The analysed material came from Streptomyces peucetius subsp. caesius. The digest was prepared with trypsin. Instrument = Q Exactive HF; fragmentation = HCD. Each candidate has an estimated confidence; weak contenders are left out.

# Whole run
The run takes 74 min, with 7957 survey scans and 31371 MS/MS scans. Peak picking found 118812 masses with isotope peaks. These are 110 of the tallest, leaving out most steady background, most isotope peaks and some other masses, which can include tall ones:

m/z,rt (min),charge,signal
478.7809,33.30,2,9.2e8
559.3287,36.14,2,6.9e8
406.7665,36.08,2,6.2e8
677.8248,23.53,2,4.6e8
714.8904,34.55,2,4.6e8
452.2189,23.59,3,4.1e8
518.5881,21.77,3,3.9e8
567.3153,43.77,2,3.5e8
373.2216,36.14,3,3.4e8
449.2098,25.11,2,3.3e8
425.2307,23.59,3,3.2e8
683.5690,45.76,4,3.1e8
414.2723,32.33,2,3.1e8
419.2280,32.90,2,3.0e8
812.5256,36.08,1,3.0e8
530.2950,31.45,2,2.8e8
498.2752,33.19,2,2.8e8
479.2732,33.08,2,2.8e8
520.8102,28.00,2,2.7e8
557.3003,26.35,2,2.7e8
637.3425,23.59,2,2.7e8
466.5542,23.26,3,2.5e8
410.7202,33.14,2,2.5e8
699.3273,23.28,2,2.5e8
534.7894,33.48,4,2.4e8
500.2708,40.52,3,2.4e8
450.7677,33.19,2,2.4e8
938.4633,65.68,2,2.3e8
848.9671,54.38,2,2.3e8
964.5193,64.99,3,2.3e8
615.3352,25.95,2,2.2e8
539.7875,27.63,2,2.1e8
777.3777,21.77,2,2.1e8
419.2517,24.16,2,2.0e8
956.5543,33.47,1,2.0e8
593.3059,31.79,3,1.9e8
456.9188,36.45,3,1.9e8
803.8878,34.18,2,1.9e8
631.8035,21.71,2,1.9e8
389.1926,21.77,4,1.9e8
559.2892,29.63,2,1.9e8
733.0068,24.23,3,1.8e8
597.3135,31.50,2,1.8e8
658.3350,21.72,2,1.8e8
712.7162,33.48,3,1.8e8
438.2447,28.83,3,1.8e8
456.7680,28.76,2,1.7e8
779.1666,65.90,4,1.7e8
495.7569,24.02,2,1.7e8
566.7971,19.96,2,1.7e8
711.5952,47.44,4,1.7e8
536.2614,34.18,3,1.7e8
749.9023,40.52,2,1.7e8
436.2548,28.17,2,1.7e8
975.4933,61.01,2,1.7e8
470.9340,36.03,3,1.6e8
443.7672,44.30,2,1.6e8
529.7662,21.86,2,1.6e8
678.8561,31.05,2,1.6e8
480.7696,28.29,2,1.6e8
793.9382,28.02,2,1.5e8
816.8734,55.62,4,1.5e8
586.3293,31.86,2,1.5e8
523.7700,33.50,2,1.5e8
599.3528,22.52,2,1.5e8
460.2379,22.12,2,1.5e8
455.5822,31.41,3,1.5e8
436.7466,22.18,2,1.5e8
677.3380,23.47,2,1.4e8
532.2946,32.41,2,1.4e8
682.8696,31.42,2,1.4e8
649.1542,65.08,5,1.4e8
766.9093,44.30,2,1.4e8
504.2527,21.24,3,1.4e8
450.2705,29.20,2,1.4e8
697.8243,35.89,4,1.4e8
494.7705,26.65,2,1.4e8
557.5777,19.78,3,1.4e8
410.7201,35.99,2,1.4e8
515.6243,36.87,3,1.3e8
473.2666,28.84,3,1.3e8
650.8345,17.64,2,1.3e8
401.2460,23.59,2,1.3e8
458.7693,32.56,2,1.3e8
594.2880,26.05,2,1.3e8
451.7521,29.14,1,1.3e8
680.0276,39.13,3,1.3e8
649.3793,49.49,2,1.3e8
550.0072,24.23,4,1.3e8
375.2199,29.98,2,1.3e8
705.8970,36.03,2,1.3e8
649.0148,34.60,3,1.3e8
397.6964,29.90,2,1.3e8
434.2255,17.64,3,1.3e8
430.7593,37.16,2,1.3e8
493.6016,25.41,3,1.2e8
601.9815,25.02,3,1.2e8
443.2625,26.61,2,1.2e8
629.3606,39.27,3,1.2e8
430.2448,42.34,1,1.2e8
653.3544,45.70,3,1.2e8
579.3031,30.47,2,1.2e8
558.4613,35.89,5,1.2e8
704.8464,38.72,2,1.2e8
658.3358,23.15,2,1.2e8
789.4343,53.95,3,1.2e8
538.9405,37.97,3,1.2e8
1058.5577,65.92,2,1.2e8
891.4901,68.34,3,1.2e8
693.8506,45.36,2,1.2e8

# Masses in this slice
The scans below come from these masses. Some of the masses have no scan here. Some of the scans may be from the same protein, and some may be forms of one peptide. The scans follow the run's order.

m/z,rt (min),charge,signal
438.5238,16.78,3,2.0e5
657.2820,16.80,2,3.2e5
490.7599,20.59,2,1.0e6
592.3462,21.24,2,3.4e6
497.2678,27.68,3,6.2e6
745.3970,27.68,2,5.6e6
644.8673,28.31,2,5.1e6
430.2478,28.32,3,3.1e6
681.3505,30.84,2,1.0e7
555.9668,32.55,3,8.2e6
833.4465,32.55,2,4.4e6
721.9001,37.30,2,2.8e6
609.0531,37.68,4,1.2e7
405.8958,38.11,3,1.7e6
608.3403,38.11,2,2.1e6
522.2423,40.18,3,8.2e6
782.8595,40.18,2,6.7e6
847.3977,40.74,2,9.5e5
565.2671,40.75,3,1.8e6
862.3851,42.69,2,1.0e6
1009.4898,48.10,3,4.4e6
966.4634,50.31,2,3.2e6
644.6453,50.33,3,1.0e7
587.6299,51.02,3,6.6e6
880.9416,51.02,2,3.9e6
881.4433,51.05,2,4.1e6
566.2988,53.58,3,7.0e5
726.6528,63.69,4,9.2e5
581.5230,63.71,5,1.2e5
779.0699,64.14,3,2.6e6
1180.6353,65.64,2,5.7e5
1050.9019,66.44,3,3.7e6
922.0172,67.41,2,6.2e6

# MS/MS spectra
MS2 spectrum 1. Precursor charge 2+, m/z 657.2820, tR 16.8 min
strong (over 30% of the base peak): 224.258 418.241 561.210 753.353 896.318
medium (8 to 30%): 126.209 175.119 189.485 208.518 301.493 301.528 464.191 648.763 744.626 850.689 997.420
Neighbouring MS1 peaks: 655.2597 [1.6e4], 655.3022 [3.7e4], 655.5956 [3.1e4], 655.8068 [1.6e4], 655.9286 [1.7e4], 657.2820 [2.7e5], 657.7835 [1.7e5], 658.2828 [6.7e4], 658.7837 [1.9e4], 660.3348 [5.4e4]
Ion assignments: y1 +R 175.119, y4 +AAT 418.241, y7 +GYD 753.353, y9 +EN(+0.98) 997.420, b4 561.210, b7 +GYD 896.318, parent-NH3++ 648.763
Potential peptides:
#1 C(+57.02)REN(+0.98)GYDAATR, probability 0.85

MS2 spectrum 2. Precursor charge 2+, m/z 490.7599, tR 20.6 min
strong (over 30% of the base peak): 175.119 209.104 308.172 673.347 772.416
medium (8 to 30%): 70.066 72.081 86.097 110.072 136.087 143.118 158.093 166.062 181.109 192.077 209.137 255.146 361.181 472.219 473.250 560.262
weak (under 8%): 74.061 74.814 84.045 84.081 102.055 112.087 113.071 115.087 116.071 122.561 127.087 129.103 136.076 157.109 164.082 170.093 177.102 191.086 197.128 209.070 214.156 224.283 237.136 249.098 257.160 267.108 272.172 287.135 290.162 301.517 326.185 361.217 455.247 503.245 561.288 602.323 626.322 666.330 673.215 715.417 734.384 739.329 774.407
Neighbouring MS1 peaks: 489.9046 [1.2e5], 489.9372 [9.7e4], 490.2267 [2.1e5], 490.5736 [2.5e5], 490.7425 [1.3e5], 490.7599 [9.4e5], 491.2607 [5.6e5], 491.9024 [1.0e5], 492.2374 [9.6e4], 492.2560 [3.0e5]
Ion assignments: y1 +R 175.119, y2 +P 272.172, y4 +C(+57.02)A 503.245, y5 +G 560.262, y6 +L 673.347, y7 +V 772.416, b2 +AH 209.104, b3 +V 308.172, y1-H2O 157.109, y1-NH3 158.093, y2-NH3 255.146, y3-NH3 326.185, b3-H2O 290.162, a2 181.109, internal HV 237.136, imm P 70.066, imm V 72.081, imm L/I 86.097, imm H 110.072, imm R-NH3 112.087
Potential peptides:
#1 AHVLGC(+57.02)APR, probability 0.99

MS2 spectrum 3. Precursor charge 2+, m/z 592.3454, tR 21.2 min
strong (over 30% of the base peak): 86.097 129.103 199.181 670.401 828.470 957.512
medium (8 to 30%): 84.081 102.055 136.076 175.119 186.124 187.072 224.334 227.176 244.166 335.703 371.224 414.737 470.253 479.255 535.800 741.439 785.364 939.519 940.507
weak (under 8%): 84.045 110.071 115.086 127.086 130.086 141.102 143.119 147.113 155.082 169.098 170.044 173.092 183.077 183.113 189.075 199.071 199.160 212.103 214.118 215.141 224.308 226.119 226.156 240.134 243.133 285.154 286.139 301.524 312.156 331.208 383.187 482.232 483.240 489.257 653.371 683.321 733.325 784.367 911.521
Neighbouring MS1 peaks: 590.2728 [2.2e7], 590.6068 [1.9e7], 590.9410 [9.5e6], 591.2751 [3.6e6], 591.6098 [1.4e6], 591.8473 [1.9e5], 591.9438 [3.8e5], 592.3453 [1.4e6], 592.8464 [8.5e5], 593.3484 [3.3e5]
Ion assignments: y1 +R 175.119, y3 +GV 331.208, y6 +PNK 670.401, y6++ 335.703, y7 +A 741.439, y7++ 371.224, y8 +S 828.470, y8++ 414.737, y9 +E 957.512, y9++ 479.255, y10++ +I 535.800, b2 +LI 227.176, y6-NH3 653.371, y9-H2O++ 470.253, a2 199.181, internal AP-CO 141.102, internal AP 169.098, internal KG 186.124, internal PN 212.103, internal IE-CO 215.141, internal IE 243.133, imm E-H2O 84.045, imm K-NH3 84.081, imm L/I 86.097, imm E 102.055
Potential peptides:
#1 LIESAPNKGVR, probability 0.99

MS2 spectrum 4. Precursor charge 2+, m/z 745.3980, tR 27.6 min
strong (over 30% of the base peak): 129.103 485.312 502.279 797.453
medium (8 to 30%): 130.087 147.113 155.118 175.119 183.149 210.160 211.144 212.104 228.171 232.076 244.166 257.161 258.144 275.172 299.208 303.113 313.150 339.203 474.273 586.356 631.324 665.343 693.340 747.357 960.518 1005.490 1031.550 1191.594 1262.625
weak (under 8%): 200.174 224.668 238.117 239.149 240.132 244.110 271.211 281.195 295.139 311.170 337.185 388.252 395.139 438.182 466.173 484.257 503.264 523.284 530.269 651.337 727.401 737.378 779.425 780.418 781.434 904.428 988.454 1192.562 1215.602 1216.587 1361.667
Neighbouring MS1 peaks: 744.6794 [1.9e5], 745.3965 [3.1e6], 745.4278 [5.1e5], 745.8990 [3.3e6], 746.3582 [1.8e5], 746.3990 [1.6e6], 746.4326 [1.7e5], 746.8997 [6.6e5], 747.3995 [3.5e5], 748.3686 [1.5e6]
Ion assignments: y1 +K 147.113, y2 +Q 275.172, y3 +L 388.252, y4 +P 485.312, y5 +T 586.356, y7 +PN 797.453, y8 +Y 960.518, y9 +A 1031.550, y10 +C(+57.02) 1191.594, y11 +A 1262.625, y12 +V 1361.667, b2 +KV 228.171, b3 +A 299.208, b5 +C(+57.02)A 530.269, b6 +Y 693.340, b8 +PN 904.428, b9 +T 1005.490, b11 +PL 1215.602, y1-H2O 129.103, y1-NH3 130.087, y2-H2O 257.161, y2-NH3 258.144, y7-NH3 780.418, b2-H2O 210.160, b2-NH3 211.144, b3-H2O 281.195, b9-NH3 988.454, a2 200.174, a3 271.211, a5 502.279, a6 665.343, internal PN 212.104, internal AC(+57.02) 232.076, internal PNT-H2O 295.139, internal AC(+57.02)A 303.113, internal PNT 313.150, internal PLQ 339.203, internal C(+57.02)AY 395.139, internal AC(+57.02)AY 466.173, internal PNTPL 523.284
Potential peptides:
#1 KVAC(+57.02)AYPNTPLQK, probability 0.99

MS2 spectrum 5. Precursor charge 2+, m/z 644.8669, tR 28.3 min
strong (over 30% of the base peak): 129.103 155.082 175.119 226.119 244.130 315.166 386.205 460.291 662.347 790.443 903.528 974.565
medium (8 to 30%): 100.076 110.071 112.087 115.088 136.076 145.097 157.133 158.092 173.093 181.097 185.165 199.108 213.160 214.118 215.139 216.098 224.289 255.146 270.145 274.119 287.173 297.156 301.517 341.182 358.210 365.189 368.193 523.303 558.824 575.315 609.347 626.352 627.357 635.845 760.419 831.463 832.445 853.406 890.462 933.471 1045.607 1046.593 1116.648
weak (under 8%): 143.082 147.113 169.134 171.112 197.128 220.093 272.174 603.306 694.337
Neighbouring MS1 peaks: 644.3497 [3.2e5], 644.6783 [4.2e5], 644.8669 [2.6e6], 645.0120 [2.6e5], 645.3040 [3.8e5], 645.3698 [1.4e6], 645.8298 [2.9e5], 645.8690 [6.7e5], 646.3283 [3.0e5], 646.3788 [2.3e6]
Ion assignments: y1 +R 175.119, y4 +LTA 460.291, y5 +D 575.315, y6 +S 662.347, y7 +K 790.443, y8 +I 903.528, y9 +A 974.565, y10 +A 1045.607, y10++ 523.303, y11 +A 1116.648, y11++ 558.824, y12++ +T 609.347, b2 +AT 173.093, b3 +A 244.130, b4 +A 315.166, b5 +A 386.205, y1-NH3 158.092, b2-H2O 155.082, b3-H2O 226.119, b4-H2O 297.156, b5-H2O 368.193, a2 145.097, a4 287.173, a5 358.210, internal AA-CO 115.088, internal AA 143.082, internal LT-H2O 197.128, internal AAA 214.118, internal LT 215.139, imm R-NH3 112.087
Potential peptides:
#1 ATAAAIKSDLTAR, probability 0.99

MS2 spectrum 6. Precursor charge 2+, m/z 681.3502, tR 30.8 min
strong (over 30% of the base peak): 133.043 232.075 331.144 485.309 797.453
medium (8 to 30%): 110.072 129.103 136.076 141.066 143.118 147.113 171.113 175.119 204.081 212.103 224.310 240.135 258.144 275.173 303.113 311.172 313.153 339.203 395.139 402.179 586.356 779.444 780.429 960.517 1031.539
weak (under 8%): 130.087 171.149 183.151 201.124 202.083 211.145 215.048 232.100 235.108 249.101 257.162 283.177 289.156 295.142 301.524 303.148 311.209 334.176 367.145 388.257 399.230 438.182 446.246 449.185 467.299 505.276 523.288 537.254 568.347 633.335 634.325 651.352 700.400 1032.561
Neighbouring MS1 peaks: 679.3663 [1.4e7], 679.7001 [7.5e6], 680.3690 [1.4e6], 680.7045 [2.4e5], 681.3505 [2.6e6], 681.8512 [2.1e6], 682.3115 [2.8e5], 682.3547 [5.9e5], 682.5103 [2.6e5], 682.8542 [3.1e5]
Compared with scan 4, this peptide measures about 128.10 Da lighter. The peaks in common include that scan's y1, y2, y3, y4, y5, y7 and y8. Moved by the same mass: scan 4's b3 to 171.113 (b2 here), b5 to 402.179 (b4 here).
Ion assignments: y1 +K 147.113, y2 +Q 275.173, y3 +L 388.257, y4 +P 485.309, y5 +T 586.356, y6 +N 700.400, y7 +P 797.453, y7++ 399.230, y8 +Y 960.517, b2 +VA 171.113, b3 +C(+57.02) 331.144, b4 +A 402.179, y1-H2O 129.103, y1-NH3 130.087, y2-H2O 257.162, y2-NH3 258.144, y4-H2O 467.299, y5-H2O 568.347, y7-H2O 779.444, y7-NH3 780.429, a2 143.118, a3 303.148, internal PL-CO 183.151, internal AC(+57.02)-CO 204.081, internal PL 211.145, internal PN 212.103, internal AC(+57.02) 232.075, internal AY 235.108, internal PNT-H2O 295.142, internal AC(+57.02)A 303.113, internal PNT 313.153, internal PLQ 339.203, internal C(+57.02)AY 395.139, internal PNTPL 523.288, internal PNTPLQ 651.352, imm C(cam) 133.043, imm Y 136.076
Potential peptides:
#1 VAC(+57.02)AYPNTPLQK, probability 0.99

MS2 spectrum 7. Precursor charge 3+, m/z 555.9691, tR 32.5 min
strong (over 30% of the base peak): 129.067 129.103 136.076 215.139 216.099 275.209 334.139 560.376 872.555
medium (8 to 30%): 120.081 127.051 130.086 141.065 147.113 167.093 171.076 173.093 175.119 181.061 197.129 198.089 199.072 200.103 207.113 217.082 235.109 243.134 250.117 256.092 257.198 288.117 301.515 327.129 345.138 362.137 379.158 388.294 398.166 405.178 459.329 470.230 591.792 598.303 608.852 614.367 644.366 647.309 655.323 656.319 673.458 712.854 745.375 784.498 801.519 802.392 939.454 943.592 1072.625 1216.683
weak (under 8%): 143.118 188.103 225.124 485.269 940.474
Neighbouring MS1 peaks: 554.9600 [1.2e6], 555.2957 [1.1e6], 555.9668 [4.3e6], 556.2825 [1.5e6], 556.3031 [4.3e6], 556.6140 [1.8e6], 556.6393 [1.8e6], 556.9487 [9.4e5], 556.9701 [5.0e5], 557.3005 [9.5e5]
Ion assignments: y1 +K 147.113, y2 +K 275.209, y3 +I 388.294, y4 +A 459.329, y5 +T 560.376, y6 +I 673.458, y7 +Q 801.519, y8 +A 872.555, y9 +A 943.592, y10 +E 1072.625, y12 +GS 1216.683, y12++ 608.852, y13++ +A 644.366, b2 +TN 216.099, b3 +Y 379.158, y1-H2O 129.103, y1-NH3 130.086, y2-H2O 257.198, y7-NH3 784.498, b2-H2O 198.089, b2-NH3 199.072, b3-NH3 362.137, a2 188.103, internal AG 129.067, internal TA 173.093, internal IT-H2O 197.129, internal AQ 200.103, internal YA-CO 207.113, internal IT 215.139, internal SE 217.082, internal YA 235.109, internal SEA 288.117, internal AGSE 345.138, imm Y 136.076
Potential peptides:
#1 TNYAGSEAAQITAIKK, probability 0.99

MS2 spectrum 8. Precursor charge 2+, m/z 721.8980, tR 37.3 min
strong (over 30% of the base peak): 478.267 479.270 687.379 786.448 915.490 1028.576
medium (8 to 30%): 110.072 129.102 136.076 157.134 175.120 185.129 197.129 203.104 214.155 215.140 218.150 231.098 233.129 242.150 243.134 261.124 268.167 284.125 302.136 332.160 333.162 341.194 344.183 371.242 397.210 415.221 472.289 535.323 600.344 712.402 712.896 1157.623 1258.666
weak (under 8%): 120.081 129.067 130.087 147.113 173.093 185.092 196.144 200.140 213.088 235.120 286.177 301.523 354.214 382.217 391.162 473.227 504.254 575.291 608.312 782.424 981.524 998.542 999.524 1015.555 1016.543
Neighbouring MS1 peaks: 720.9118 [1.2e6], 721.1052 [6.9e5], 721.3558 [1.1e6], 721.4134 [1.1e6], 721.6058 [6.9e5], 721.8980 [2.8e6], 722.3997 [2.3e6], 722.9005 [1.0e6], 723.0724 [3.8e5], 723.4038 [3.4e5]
Ion assignments: y1 +R 175.120, y3 +PV 371.242, y4 +T 472.289, y5 +Q 600.344, y6 +S 687.379, y7 +V 786.448, y8 +E 915.490, y9 +L 1028.576, y10 +E 1157.623, y11 +T 1258.666, b2 +IA 185.129, b3 +T 286.177, b4 +E 415.221, y3-NH3 354.214, b3-H2O 268.167, b4-H2O 397.210, a2 157.134, parent-H2O++ 712.896, internal ATE-H2O 284.125, internal ATE 302.136, internal TEL 344.183, internal TELE 473.227
Potential peptides:
#1 IATELEVSQTPVR, probability 0.99

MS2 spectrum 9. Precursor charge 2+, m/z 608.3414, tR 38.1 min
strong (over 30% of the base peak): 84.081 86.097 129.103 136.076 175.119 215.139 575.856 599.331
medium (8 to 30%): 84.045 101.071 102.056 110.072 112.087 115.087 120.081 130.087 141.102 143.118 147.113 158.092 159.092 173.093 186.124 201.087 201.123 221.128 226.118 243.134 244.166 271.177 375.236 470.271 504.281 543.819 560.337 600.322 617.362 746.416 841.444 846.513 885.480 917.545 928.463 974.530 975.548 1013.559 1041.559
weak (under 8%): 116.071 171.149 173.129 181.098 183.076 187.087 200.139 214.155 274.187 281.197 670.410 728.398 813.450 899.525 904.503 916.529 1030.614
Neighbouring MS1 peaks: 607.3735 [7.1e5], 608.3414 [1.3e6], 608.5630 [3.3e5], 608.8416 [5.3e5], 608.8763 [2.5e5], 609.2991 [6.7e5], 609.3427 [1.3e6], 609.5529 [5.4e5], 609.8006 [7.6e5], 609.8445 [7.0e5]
Ion assignments: y1 +R 175.119, y3 +SL 375.236, y4 +E 504.281, y5 +L 617.362, y9++ 543.819, b2 +EA 201.087, b4 +LR 470.271, b7 +ELE 841.444, b9 +SL 1041.559, y1-NH3 158.092, y2-NH3 271.177, y6-H2O 728.398, y7-NH3 885.480, b2-H2O 183.076, a1 102.056, a2 173.093, a7 813.450, a9 1013.559, parent-H2O++ 599.331, imm E-H2O 84.045, imm L/I 86.097, imm R-NH3 112.087
Potential peptides:
#1 EALRELESLR, probability 0.99

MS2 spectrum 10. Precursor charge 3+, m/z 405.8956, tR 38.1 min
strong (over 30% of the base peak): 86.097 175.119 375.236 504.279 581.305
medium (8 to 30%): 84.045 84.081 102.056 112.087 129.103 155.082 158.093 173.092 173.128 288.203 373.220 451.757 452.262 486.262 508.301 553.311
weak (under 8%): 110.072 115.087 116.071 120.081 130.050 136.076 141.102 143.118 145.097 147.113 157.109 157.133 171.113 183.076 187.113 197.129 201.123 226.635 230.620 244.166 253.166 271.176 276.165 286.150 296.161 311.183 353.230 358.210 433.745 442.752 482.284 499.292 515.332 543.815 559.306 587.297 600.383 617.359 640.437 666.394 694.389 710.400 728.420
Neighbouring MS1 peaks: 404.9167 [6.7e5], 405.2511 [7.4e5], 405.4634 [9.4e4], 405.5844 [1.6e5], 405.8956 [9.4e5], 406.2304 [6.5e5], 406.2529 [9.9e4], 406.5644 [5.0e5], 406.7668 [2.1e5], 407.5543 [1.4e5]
The same neutral mass as scan 9, at another charge and at about the same time. Shared peaks include scan 9's y1, y3, y4, y5 and y9++.
Ion assignments: y1 +R 175.119, y2 +L 288.203, y3 +S 375.236, y4 +E 504.279, y5 +L 617.359, y7++ +RE 451.757, y8++ +L 508.301, y9++ +A 543.815, y1-H2O 157.109, y1-NH3 158.093, y2-NH3 271.176, y3-NH3 358.210, y4-H2O 486.262, y7-H2O++ 442.752, y8-H2O++ 499.292, b2-H2O 183.076, b3-H2O 296.161, b4-H2O 452.262, b4-H2O++ 226.635, b5-H2O 581.305, b6-H2O 694.389, a1 102.056, a2 173.092, internal SL-CO 173.128, internal SL 201.123, internal RE 286.150, imm E-H2O 84.045, imm L/I 86.097, imm R-NH3 112.087
Potential peptides:
#1 EALRELESLR, probability 0.99

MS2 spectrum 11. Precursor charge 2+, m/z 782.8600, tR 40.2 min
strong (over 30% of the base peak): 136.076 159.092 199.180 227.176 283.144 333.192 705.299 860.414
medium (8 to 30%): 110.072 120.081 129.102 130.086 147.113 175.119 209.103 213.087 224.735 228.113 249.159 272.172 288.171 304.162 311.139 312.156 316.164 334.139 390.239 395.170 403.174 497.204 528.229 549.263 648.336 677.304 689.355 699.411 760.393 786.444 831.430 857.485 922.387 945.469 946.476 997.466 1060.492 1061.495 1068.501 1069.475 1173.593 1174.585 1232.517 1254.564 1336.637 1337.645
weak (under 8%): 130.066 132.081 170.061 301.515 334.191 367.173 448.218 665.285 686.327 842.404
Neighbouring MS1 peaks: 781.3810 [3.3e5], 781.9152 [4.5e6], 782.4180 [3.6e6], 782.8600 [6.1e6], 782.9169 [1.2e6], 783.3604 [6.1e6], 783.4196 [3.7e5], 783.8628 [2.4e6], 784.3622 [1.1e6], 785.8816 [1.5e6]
Ion assignments: y1 +K 147.113, y2 +W 333.192, y3 +D 448.218, y4 +T 549.263, y5 +V 648.336, y7 +PD 860.414, y8 +H 997.466, y9 +A 1068.501, y11 +AD 1254.564, b2 +YF 311.139, b4 +AD 497.204, b6 +AH 705.299, b11 1232.517, y1-H2O 129.102, y1-NH3 130.086, y2-NH3 316.164, y7-H2O 842.404, a2 283.144, a6 677.304, internal AH 209.103, internal PD 213.087, internal PDV 312.156, internal FAD 334.139, internal PDVTD 528.229, imm H 110.072, imm F 120.081, imm Y 136.076, imm W 159.092
Potential peptides:
#1 YFADAHPDVTDWK, probability 0.99
Probable second peptide in the scan: LIYLDNAATSQTPR/2 at m/z 781.92, with y1 175.119, b2 227.176, y2 272.172, b3 390.239, y6 689.355, y7 760.393, y8 831.430, y9 945.469

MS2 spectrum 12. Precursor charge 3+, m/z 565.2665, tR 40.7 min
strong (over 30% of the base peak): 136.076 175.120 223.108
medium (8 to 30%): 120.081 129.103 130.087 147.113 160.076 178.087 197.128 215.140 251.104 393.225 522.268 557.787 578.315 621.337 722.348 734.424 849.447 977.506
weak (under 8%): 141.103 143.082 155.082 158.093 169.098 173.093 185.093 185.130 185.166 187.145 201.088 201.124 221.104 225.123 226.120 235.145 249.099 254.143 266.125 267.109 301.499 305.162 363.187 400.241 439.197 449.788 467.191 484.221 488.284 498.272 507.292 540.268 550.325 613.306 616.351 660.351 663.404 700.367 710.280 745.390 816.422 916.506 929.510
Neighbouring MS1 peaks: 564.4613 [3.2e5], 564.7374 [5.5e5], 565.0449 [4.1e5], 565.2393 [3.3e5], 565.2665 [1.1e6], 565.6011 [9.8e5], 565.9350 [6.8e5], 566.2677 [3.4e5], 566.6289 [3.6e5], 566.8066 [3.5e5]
Ion assignments: y1 +R 175.120, y3 +AF 393.225, y4 +E 522.268, y5 +V 621.337, y6 +L 734.424, y7 +D 849.447, y8 +Q 977.506, y9++ +H 557.787, y12++ +AEE 722.348, b2 +SY 251.104, y1-NH3 158.093, y2-NH3 305.162, y10-H2O++ 613.306, a2 223.108, internal AE-CO 173.093, internal AE 201.088, internal EH-H2O 249.099, internal HQ 266.125, internal EH 267.109, internal AEEH 467.191, imm F 120.081, imm Y 136.076
Potential peptides:
#1 SYAEEHQDLVEAFR, probability 0.99

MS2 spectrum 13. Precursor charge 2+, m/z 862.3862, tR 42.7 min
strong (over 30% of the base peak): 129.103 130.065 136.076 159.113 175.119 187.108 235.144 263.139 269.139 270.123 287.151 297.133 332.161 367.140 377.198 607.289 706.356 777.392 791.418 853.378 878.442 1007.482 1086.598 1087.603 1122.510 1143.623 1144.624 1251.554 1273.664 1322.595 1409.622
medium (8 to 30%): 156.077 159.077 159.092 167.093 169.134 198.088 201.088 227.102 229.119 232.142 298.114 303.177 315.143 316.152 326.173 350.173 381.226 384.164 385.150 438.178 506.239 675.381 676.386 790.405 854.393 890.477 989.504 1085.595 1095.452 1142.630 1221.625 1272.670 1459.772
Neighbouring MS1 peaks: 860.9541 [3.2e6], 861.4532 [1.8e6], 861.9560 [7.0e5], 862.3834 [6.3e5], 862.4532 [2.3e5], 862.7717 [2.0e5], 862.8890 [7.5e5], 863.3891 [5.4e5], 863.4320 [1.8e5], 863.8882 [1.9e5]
Ion assignments: y1 +R 175.119, y3 +AM 377.198, y4 +E 506.239, y5 +T 607.289, y6 +V 706.356, y7 +A 777.392, y8 +T 878.442, y9 +E 1007.482, y10 +D 1122.510, y11 +E 1251.554, y12 +A 1322.595, y13 +S 1409.622, b2 +QW 315.143, b2-H2O 297.133, b3-H2O 384.164, b3-NH3 385.150, a2 287.151, parent-H2O++ 853.378, internal SA 159.077, internal AE 201.088, imm W 159.092
Potential peptides:
#1 QWSAEDETAVTEAMR, probability 0.99

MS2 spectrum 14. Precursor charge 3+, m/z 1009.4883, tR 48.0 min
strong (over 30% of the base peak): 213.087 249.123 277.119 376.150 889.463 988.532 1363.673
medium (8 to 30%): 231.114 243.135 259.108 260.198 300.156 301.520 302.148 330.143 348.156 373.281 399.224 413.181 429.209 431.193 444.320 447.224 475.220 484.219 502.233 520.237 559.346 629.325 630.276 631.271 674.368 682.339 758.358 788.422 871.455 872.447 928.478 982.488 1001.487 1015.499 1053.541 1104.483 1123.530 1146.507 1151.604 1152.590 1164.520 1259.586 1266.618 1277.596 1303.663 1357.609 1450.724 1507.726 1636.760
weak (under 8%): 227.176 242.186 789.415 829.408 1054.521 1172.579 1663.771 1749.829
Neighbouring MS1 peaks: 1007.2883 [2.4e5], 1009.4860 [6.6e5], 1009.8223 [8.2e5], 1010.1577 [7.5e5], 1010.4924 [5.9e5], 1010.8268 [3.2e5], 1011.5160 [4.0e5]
Ion assignments: y2 +IK 260.198, y3 +I 373.281, y4 +A 444.320, y5 +D 559.346, y6 +D 674.368, y7 +N 788.422, y8 +T 889.463, y9 +V 988.532, y10 +Y 1151.604, y11 +D 1266.618, y12 +P 1363.673, y12++ 682.339, y13 +S 1450.724, y14 +G 1507.726, y15 +E 1636.760, y16 +L 1749.829, b2 +EF 277.119, b3 +A 348.156, b5 +TA 520.237, b12 1164.520, b13 +I 1277.596, b17 1663.771, y2-H2O 242.186, y8-H2O 871.455, y8-NH3 872.447, b2-H2O 259.108, b3-H2O 330.143, b4-H2O 431.193, b5-H2O 502.233, b6-H2O 631.271, b12-H2O 1146.507, b13-H2O 1259.586, a2 249.123, internal PD 213.087, internal IL 227.176, internal EI 243.135, internal GEI 300.156, internal PDY 376.150, internal PDYV 475.220
Potential peptides:
#1 EFATAESGGKGEILEGSPDYVTNDDAIIK, probability 0.99

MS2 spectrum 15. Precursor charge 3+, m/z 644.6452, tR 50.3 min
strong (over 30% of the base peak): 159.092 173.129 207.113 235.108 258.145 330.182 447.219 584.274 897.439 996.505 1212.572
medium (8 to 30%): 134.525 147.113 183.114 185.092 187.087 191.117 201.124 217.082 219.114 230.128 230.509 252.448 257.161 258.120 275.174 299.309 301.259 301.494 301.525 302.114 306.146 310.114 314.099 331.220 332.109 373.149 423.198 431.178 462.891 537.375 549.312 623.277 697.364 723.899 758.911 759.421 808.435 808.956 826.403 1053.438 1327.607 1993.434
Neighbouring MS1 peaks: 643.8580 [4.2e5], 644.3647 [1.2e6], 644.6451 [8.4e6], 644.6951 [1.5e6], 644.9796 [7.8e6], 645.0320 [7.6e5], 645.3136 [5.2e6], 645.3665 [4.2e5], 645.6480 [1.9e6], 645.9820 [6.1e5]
Ion assignments: y1 +K 147.113, y2 +Q 275.174, y4 +GD 447.219, y5 +H 584.274, y6 +I 697.364, y7 +E 826.403, y8 +A 897.439, y9 +V 996.505, y11 +SE 1212.572, y12 +D 1327.607, b2 +IS 201.124, y2-H2O 257.161, y2-NH3 258.145, y3-NH3++ 187.087, b2-H2O 183.114, b3-H2O 330.182, a2 173.129, internal FA-CO 191.117, internal SF-CO 207.113, internal SE 217.082, internal FA 219.114, internal SF 235.108, internal WD 302.114, internal SFA 306.146, internal HGD 310.114, internal DSE-H2O 314.099, internal DSE 332.109, internal AWD 373.149, internal IHGD 423.198, internal DSEV 431.178, imm W 159.092
Potential peptides:
#1 ISFAWDSEVAEIHGDQK, probability 0.99

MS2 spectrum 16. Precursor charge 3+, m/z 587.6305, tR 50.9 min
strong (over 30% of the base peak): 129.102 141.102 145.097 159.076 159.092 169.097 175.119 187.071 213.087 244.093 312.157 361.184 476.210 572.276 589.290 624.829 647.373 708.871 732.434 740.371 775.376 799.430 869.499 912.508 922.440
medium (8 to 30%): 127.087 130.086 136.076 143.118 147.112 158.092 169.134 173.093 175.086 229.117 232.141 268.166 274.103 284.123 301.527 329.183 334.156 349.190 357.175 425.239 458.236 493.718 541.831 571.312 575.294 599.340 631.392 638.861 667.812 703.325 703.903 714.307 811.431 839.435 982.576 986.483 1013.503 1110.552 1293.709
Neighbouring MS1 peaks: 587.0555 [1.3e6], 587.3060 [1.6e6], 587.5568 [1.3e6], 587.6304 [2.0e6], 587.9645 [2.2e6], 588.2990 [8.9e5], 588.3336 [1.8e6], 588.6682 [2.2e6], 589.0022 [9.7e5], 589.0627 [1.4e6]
Ion assignments: y1 +R 175.119, y2 +G 232.141, y3 +E 361.184, y4 +D 476.210, y5 +L 589.290, y6 +W 775.376, y7 +F 922.440, b6 572.276, b8 +PA 740.371, b9 +V 839.435, y1-NH3 158.092, internal PAV 268.166, internal TGD 274.103, internal DPA 284.123, imm W 159.092
Potential peptides:
#1 ARATGDPAVFWLDEGR, probability 0.99

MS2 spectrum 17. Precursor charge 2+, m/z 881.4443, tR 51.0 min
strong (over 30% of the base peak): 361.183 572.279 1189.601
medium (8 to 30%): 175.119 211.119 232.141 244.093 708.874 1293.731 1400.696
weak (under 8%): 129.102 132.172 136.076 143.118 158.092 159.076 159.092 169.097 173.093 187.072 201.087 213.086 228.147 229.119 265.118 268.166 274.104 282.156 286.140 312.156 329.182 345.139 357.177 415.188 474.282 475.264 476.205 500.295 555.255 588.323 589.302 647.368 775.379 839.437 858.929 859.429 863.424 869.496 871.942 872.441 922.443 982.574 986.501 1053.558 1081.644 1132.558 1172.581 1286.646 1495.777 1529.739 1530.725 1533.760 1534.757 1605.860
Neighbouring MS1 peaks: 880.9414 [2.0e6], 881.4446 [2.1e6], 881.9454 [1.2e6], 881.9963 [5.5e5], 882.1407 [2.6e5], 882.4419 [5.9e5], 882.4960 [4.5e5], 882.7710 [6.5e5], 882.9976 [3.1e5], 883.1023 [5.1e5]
Ion assignments: y1 +R 175.119, y2 +G 232.141, y3 +E 361.183, y4 +D 476.205, y6 +WL 775.379, y7 +F 922.443, y10 +PAV 1189.601, b2 +AR 228.147, b6 572.279, b9 +PAV 839.437, b10 +F 986.501, b11 +W 1172.581, b13 +LD 1400.696, b14 +E 1529.739, y1-NH3 158.092, b2-NH3 211.119, b3-NH3 282.156, b6-NH3 555.255, parent-H2O++ 871.942, internal TG 159.076, internal PA 169.097, internal AT 173.093, internal EG 187.072, internal DP 213.086, internal LD 229.119, internal PAV 268.166, internal TGD 274.104, internal ATGD 345.139, imm W 159.092, parent-H2O++ M+1 872.441
Potential peptides:
#1 ARATGDPAVFWLDEGR at M+1, probability 0.99

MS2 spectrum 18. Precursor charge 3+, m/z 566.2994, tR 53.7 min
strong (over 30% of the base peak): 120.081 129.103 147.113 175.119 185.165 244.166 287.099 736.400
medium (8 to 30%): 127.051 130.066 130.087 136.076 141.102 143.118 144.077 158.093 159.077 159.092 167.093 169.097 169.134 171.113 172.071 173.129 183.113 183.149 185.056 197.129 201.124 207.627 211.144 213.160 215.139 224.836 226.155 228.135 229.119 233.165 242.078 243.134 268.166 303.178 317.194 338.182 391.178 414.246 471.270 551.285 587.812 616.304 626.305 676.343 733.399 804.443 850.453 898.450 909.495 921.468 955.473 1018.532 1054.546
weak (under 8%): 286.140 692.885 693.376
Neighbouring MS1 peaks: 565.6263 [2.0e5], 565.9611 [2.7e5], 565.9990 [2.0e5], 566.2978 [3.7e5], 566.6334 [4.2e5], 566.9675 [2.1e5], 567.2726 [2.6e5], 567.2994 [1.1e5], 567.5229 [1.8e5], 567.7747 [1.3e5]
Ion assignments: y1 +K 147.113, y2 +P 244.166, y6 733.399, b2 +(+57.02)-GG 172.071, b3 +D 287.099, y1-H2O 129.103, y1-NH3 130.087, y2-H2O 226.155, a2 144.077, internal GDL 286.140, internal GWF 391.178, imm F 120.081, imm W 159.092
Potential peptides:
#1 (+57.02)-GGDLGVTGHIGWFVPK, probability 0.40

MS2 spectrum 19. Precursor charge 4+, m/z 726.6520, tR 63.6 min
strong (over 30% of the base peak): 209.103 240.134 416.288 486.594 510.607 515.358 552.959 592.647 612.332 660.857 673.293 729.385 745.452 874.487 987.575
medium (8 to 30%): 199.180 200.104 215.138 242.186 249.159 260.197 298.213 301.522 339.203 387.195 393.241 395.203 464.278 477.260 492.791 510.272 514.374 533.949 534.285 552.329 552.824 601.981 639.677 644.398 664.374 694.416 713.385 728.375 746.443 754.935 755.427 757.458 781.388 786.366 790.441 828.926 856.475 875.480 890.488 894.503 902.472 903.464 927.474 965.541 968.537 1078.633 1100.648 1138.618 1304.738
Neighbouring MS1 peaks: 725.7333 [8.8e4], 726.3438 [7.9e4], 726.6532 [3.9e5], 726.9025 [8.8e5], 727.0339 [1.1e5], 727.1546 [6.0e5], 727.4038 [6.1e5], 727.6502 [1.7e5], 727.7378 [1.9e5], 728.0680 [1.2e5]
Ion assignments: y2 +LK 260.197, y4 +GV 416.288, y5 +V 515.358, y6 +E 644.398, y7 +T 745.452, y8 +E 874.487, y9 +I 987.575, y10 +L 1100.648, y12 +GF 1304.738, b2 +HA 209.103, b4 +SV 395.203, b6 +YD 673.293, b11++ 612.332, b12++ +P 660.857, b13++ +H 729.385, b13+++ 486.594, b14+++ +A 510.272, b15+++ +A 533.949, b16++ +G 828.926, b16+++ 552.959, b17++ +F 902.472, b17+++ 601.981, b18+++ +L 639.677, y2-H2O 242.186, y8-H2O 856.475, parent+++ 968.537, internal AAG 200.104, b14+++ M+1 510.607, b15+++ M+1 534.285
Potential peptides:
#1 HASVYDLPARLPHAAGFLIETEVGVLK, probability 0.99

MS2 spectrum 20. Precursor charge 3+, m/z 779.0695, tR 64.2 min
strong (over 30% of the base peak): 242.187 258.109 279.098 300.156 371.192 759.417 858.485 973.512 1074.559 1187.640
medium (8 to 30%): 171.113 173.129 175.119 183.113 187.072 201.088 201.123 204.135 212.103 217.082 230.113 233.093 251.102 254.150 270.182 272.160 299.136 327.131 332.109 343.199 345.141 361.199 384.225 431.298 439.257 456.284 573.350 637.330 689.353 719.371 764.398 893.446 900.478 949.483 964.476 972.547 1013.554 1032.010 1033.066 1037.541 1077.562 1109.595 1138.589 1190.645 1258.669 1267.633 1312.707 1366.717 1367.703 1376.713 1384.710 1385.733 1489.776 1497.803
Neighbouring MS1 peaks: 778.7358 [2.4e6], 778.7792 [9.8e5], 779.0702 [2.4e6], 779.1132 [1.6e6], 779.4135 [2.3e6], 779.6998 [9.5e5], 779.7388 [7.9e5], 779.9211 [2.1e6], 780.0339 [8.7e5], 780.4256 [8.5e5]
Ion assignments: none made
Potential peptides: no confident match

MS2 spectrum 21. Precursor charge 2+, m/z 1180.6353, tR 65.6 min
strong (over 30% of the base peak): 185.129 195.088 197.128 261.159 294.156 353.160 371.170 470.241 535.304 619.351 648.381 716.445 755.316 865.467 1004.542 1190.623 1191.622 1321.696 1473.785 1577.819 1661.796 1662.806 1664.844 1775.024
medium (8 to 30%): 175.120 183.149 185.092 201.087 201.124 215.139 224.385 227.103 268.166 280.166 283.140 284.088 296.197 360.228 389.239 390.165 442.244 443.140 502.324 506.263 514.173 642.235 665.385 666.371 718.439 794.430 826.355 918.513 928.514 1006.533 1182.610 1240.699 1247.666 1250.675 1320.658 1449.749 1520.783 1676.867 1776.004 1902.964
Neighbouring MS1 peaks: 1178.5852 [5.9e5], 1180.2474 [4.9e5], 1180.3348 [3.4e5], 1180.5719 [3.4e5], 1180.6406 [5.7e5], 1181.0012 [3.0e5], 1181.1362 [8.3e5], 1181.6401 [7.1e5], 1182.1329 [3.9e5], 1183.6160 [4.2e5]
Ion assignments: y3 +LEK 389.239, y4 +I 502.324, y5 +Y 665.385, y6 +E 794.430, y7 +A 865.467, y11 1250.675, y12 +A 1321.696, y13 +Q 1449.749, y14 +A 1520.783, y15 +G 1577.819, y16 +V 1676.867, b2 +LT 215.139, b2-H2O 197.128, b3-H2O 296.197, b6-H2O 666.371, internal PSW-H2O 353.160, internal PSW 371.170, internal VPSW 470.241
Potential peptides:
#1 LTVPSWVGAQANTAVAEYILEK, probability 0.99

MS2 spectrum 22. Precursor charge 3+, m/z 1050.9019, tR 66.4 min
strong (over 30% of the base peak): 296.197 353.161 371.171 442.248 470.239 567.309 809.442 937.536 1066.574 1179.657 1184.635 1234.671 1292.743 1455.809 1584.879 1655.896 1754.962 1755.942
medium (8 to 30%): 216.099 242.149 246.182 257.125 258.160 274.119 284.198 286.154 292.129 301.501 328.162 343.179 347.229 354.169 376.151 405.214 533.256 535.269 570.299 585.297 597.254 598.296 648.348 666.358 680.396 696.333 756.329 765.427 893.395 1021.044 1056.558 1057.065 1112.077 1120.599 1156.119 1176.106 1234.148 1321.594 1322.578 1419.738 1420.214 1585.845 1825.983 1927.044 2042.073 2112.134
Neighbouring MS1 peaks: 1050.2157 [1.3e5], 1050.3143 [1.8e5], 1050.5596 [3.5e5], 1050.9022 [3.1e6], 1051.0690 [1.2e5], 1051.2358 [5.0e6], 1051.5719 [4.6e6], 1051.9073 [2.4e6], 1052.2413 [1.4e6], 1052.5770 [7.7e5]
Relative to scan 21, the neutral mass is about 790.43 Da heavier. Shifted by that mass: scan 21's y3 to 1179.657 (y10 here), y4 to 1292.743 (y11 here), y5 to 1455.809 (y12 here), y6 to 1584.879 (y13 here), y7 to 1655.896 (y14 here).
Ion assignments: y2 +VK 246.182, y3 +T 347.229, y5 +GY 567.309, y6 +L 680.396, y7 +E 809.442, y8 +K 937.536, y9 +E 1066.574, y10 +L 1179.657, y11 +I 1292.743, y12 +Y 1455.809, y13 +E 1584.879, y14 +A 1655.896, y15 +V 1754.962, y16 +A 1825.983, y17 +T 1927.044, y18++ +N 1021.044, y19 +A 2112.134, y19++ 1056.558, y20++ +Q 1120.599, y21++ +A 1156.119, y22++ +G 1184.635, y23++ +V 1234.148, y20-NH3++ 1112.077, y22-NH3++ 1176.106, b3-H2O 296.197, b6-H2O 666.358, b7-H2O 765.427, internal NT 216.099, internal AVA 242.149, internal GAQ 257.125, internal WV-CO 258.160, internal SW 274.119, internal WV 286.154, internal GAQA 328.162, internal WVG 343.179, internal PSW-H2O 353.161, internal PSW 371.171, internal VPSW 470.239, internal PSWVGA 598.296, y19++ M+1 1057.065
Potential peptides:
#1 LTVPSWVGAQANTAVAEYILEKELGYTVK, probability 0.99

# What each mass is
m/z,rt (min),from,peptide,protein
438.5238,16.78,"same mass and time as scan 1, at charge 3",C(+57.02)REN(+0.98)GYDAATR,-
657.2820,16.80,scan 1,C(+57.02)REN(+0.98)GYDAATR,-
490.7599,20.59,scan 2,AHVLGC(+57.02)APR,GntR family transcriptional regulator (A0ABY6I414)
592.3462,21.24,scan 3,LIESAPNKGVR,GntR family transcriptional regulator (A0ABY6I414)
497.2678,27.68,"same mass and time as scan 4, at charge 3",KVAC(+57.02)AYPNTPLQK,ABC transporter substrate-binding protein (A0ABY6IB75)
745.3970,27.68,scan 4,KVAC(+57.02)AYPNTPLQK,ABC transporter substrate-binding protein (A0ABY6IB75)
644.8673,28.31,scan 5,ATAAAIKSDLTAR,-
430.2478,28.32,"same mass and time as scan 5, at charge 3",ATAAAIKSDLTAR,-
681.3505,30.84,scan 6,VAC(+57.02)AYPNTPLQK,ABC transporter substrate-binding protein (A0ABY6IB75)
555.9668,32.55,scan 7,TNYAGSEAAQITAIKK,ABC transporter substrate-binding protein (A0ABY6IB75)
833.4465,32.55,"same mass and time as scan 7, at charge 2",TNYAGSEAAQITAIKK,ABC transporter substrate-binding protein (A0ABY6IB75)
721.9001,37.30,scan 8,IATELEVSQTPVR,GntR family transcriptional regulator (A0ABY6I414)
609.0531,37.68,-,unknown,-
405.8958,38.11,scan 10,EALRELESLR,GntR family transcriptional regulator (A0ABY6I414)
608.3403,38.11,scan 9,EALRELESLR,GntR family transcriptional regulator (A0ABY6I414)
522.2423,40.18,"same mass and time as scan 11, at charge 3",YFADAHPDVTDWK,ABC transporter substrate-binding protein (A0ABY6IB75)
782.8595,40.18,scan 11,YFADAHPDVTDWK,ABC transporter substrate-binding protein (A0ABY6IB75)
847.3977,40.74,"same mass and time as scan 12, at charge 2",SYAEEHQDLVEAFR,GntR family transcriptional regulator (A0ABY6I414)
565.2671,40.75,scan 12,SYAEEHQDLVEAFR,GntR family transcriptional regulator (A0ABY6I414)
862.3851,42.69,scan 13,QWSAEDETAVTEAMR,-
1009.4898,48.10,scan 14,EFATAESGGKGEILEGSPDYVTNDDAIIK,ABC transporter substrate-binding protein (A0ABY6IB75)
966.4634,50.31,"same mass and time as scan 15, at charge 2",ISFAWDSEVAEIHGDQK,-
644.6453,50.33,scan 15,ISFAWDSEVAEIHGDQK,-
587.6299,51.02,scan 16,ARATGDPAVFWLDEGR,-
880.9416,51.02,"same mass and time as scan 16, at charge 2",ARATGDPAVFWLDEGR,-
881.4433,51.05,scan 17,ARATGDPAVFWLDEGR at M+1,-
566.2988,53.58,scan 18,(+57.02)-GGDLGVTGHIGWFVPK (only a guess),"ABC transporter substrate-binding protein (A0ABY6IB75), if the peptide is right"
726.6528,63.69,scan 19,HASVYDLPARLPHAAGFLIETEVGVLK,-
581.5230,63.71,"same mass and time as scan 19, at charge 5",HASVYDLPARLPHAAGFLIETEVGVLK,-
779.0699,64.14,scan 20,unknown,-
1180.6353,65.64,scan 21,LTVPSWVGAQANTAVAEYILEK,ABC transporter substrate-binding protein (A0ABY6IB75)
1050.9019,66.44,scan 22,LTVPSWVGAQANTAVAEYILEKELGYTVK,ABC transporter substrate-binding protein (A0ABY6IB75)
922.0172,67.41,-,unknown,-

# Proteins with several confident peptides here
- Scans 2, 3, 8, 9, 10 and 12: 5 peptides of GntR family transcriptional regulator (OGH68_09595, A0ABY6I414). These scans cover residues 37-70, 173-186 and 198-206 of its 208 residues.
- Scans 4, 6, 7, 11, 14, 21 and 22: 7 peptides of ABC transporter substrate-binding protein (OGH68_22465, A0ABY6IB75). These scans cover residues 48-76, 136-148, 156-184, 192-207 and 249-261 of its 324 residues. Scan 18 may belong here too.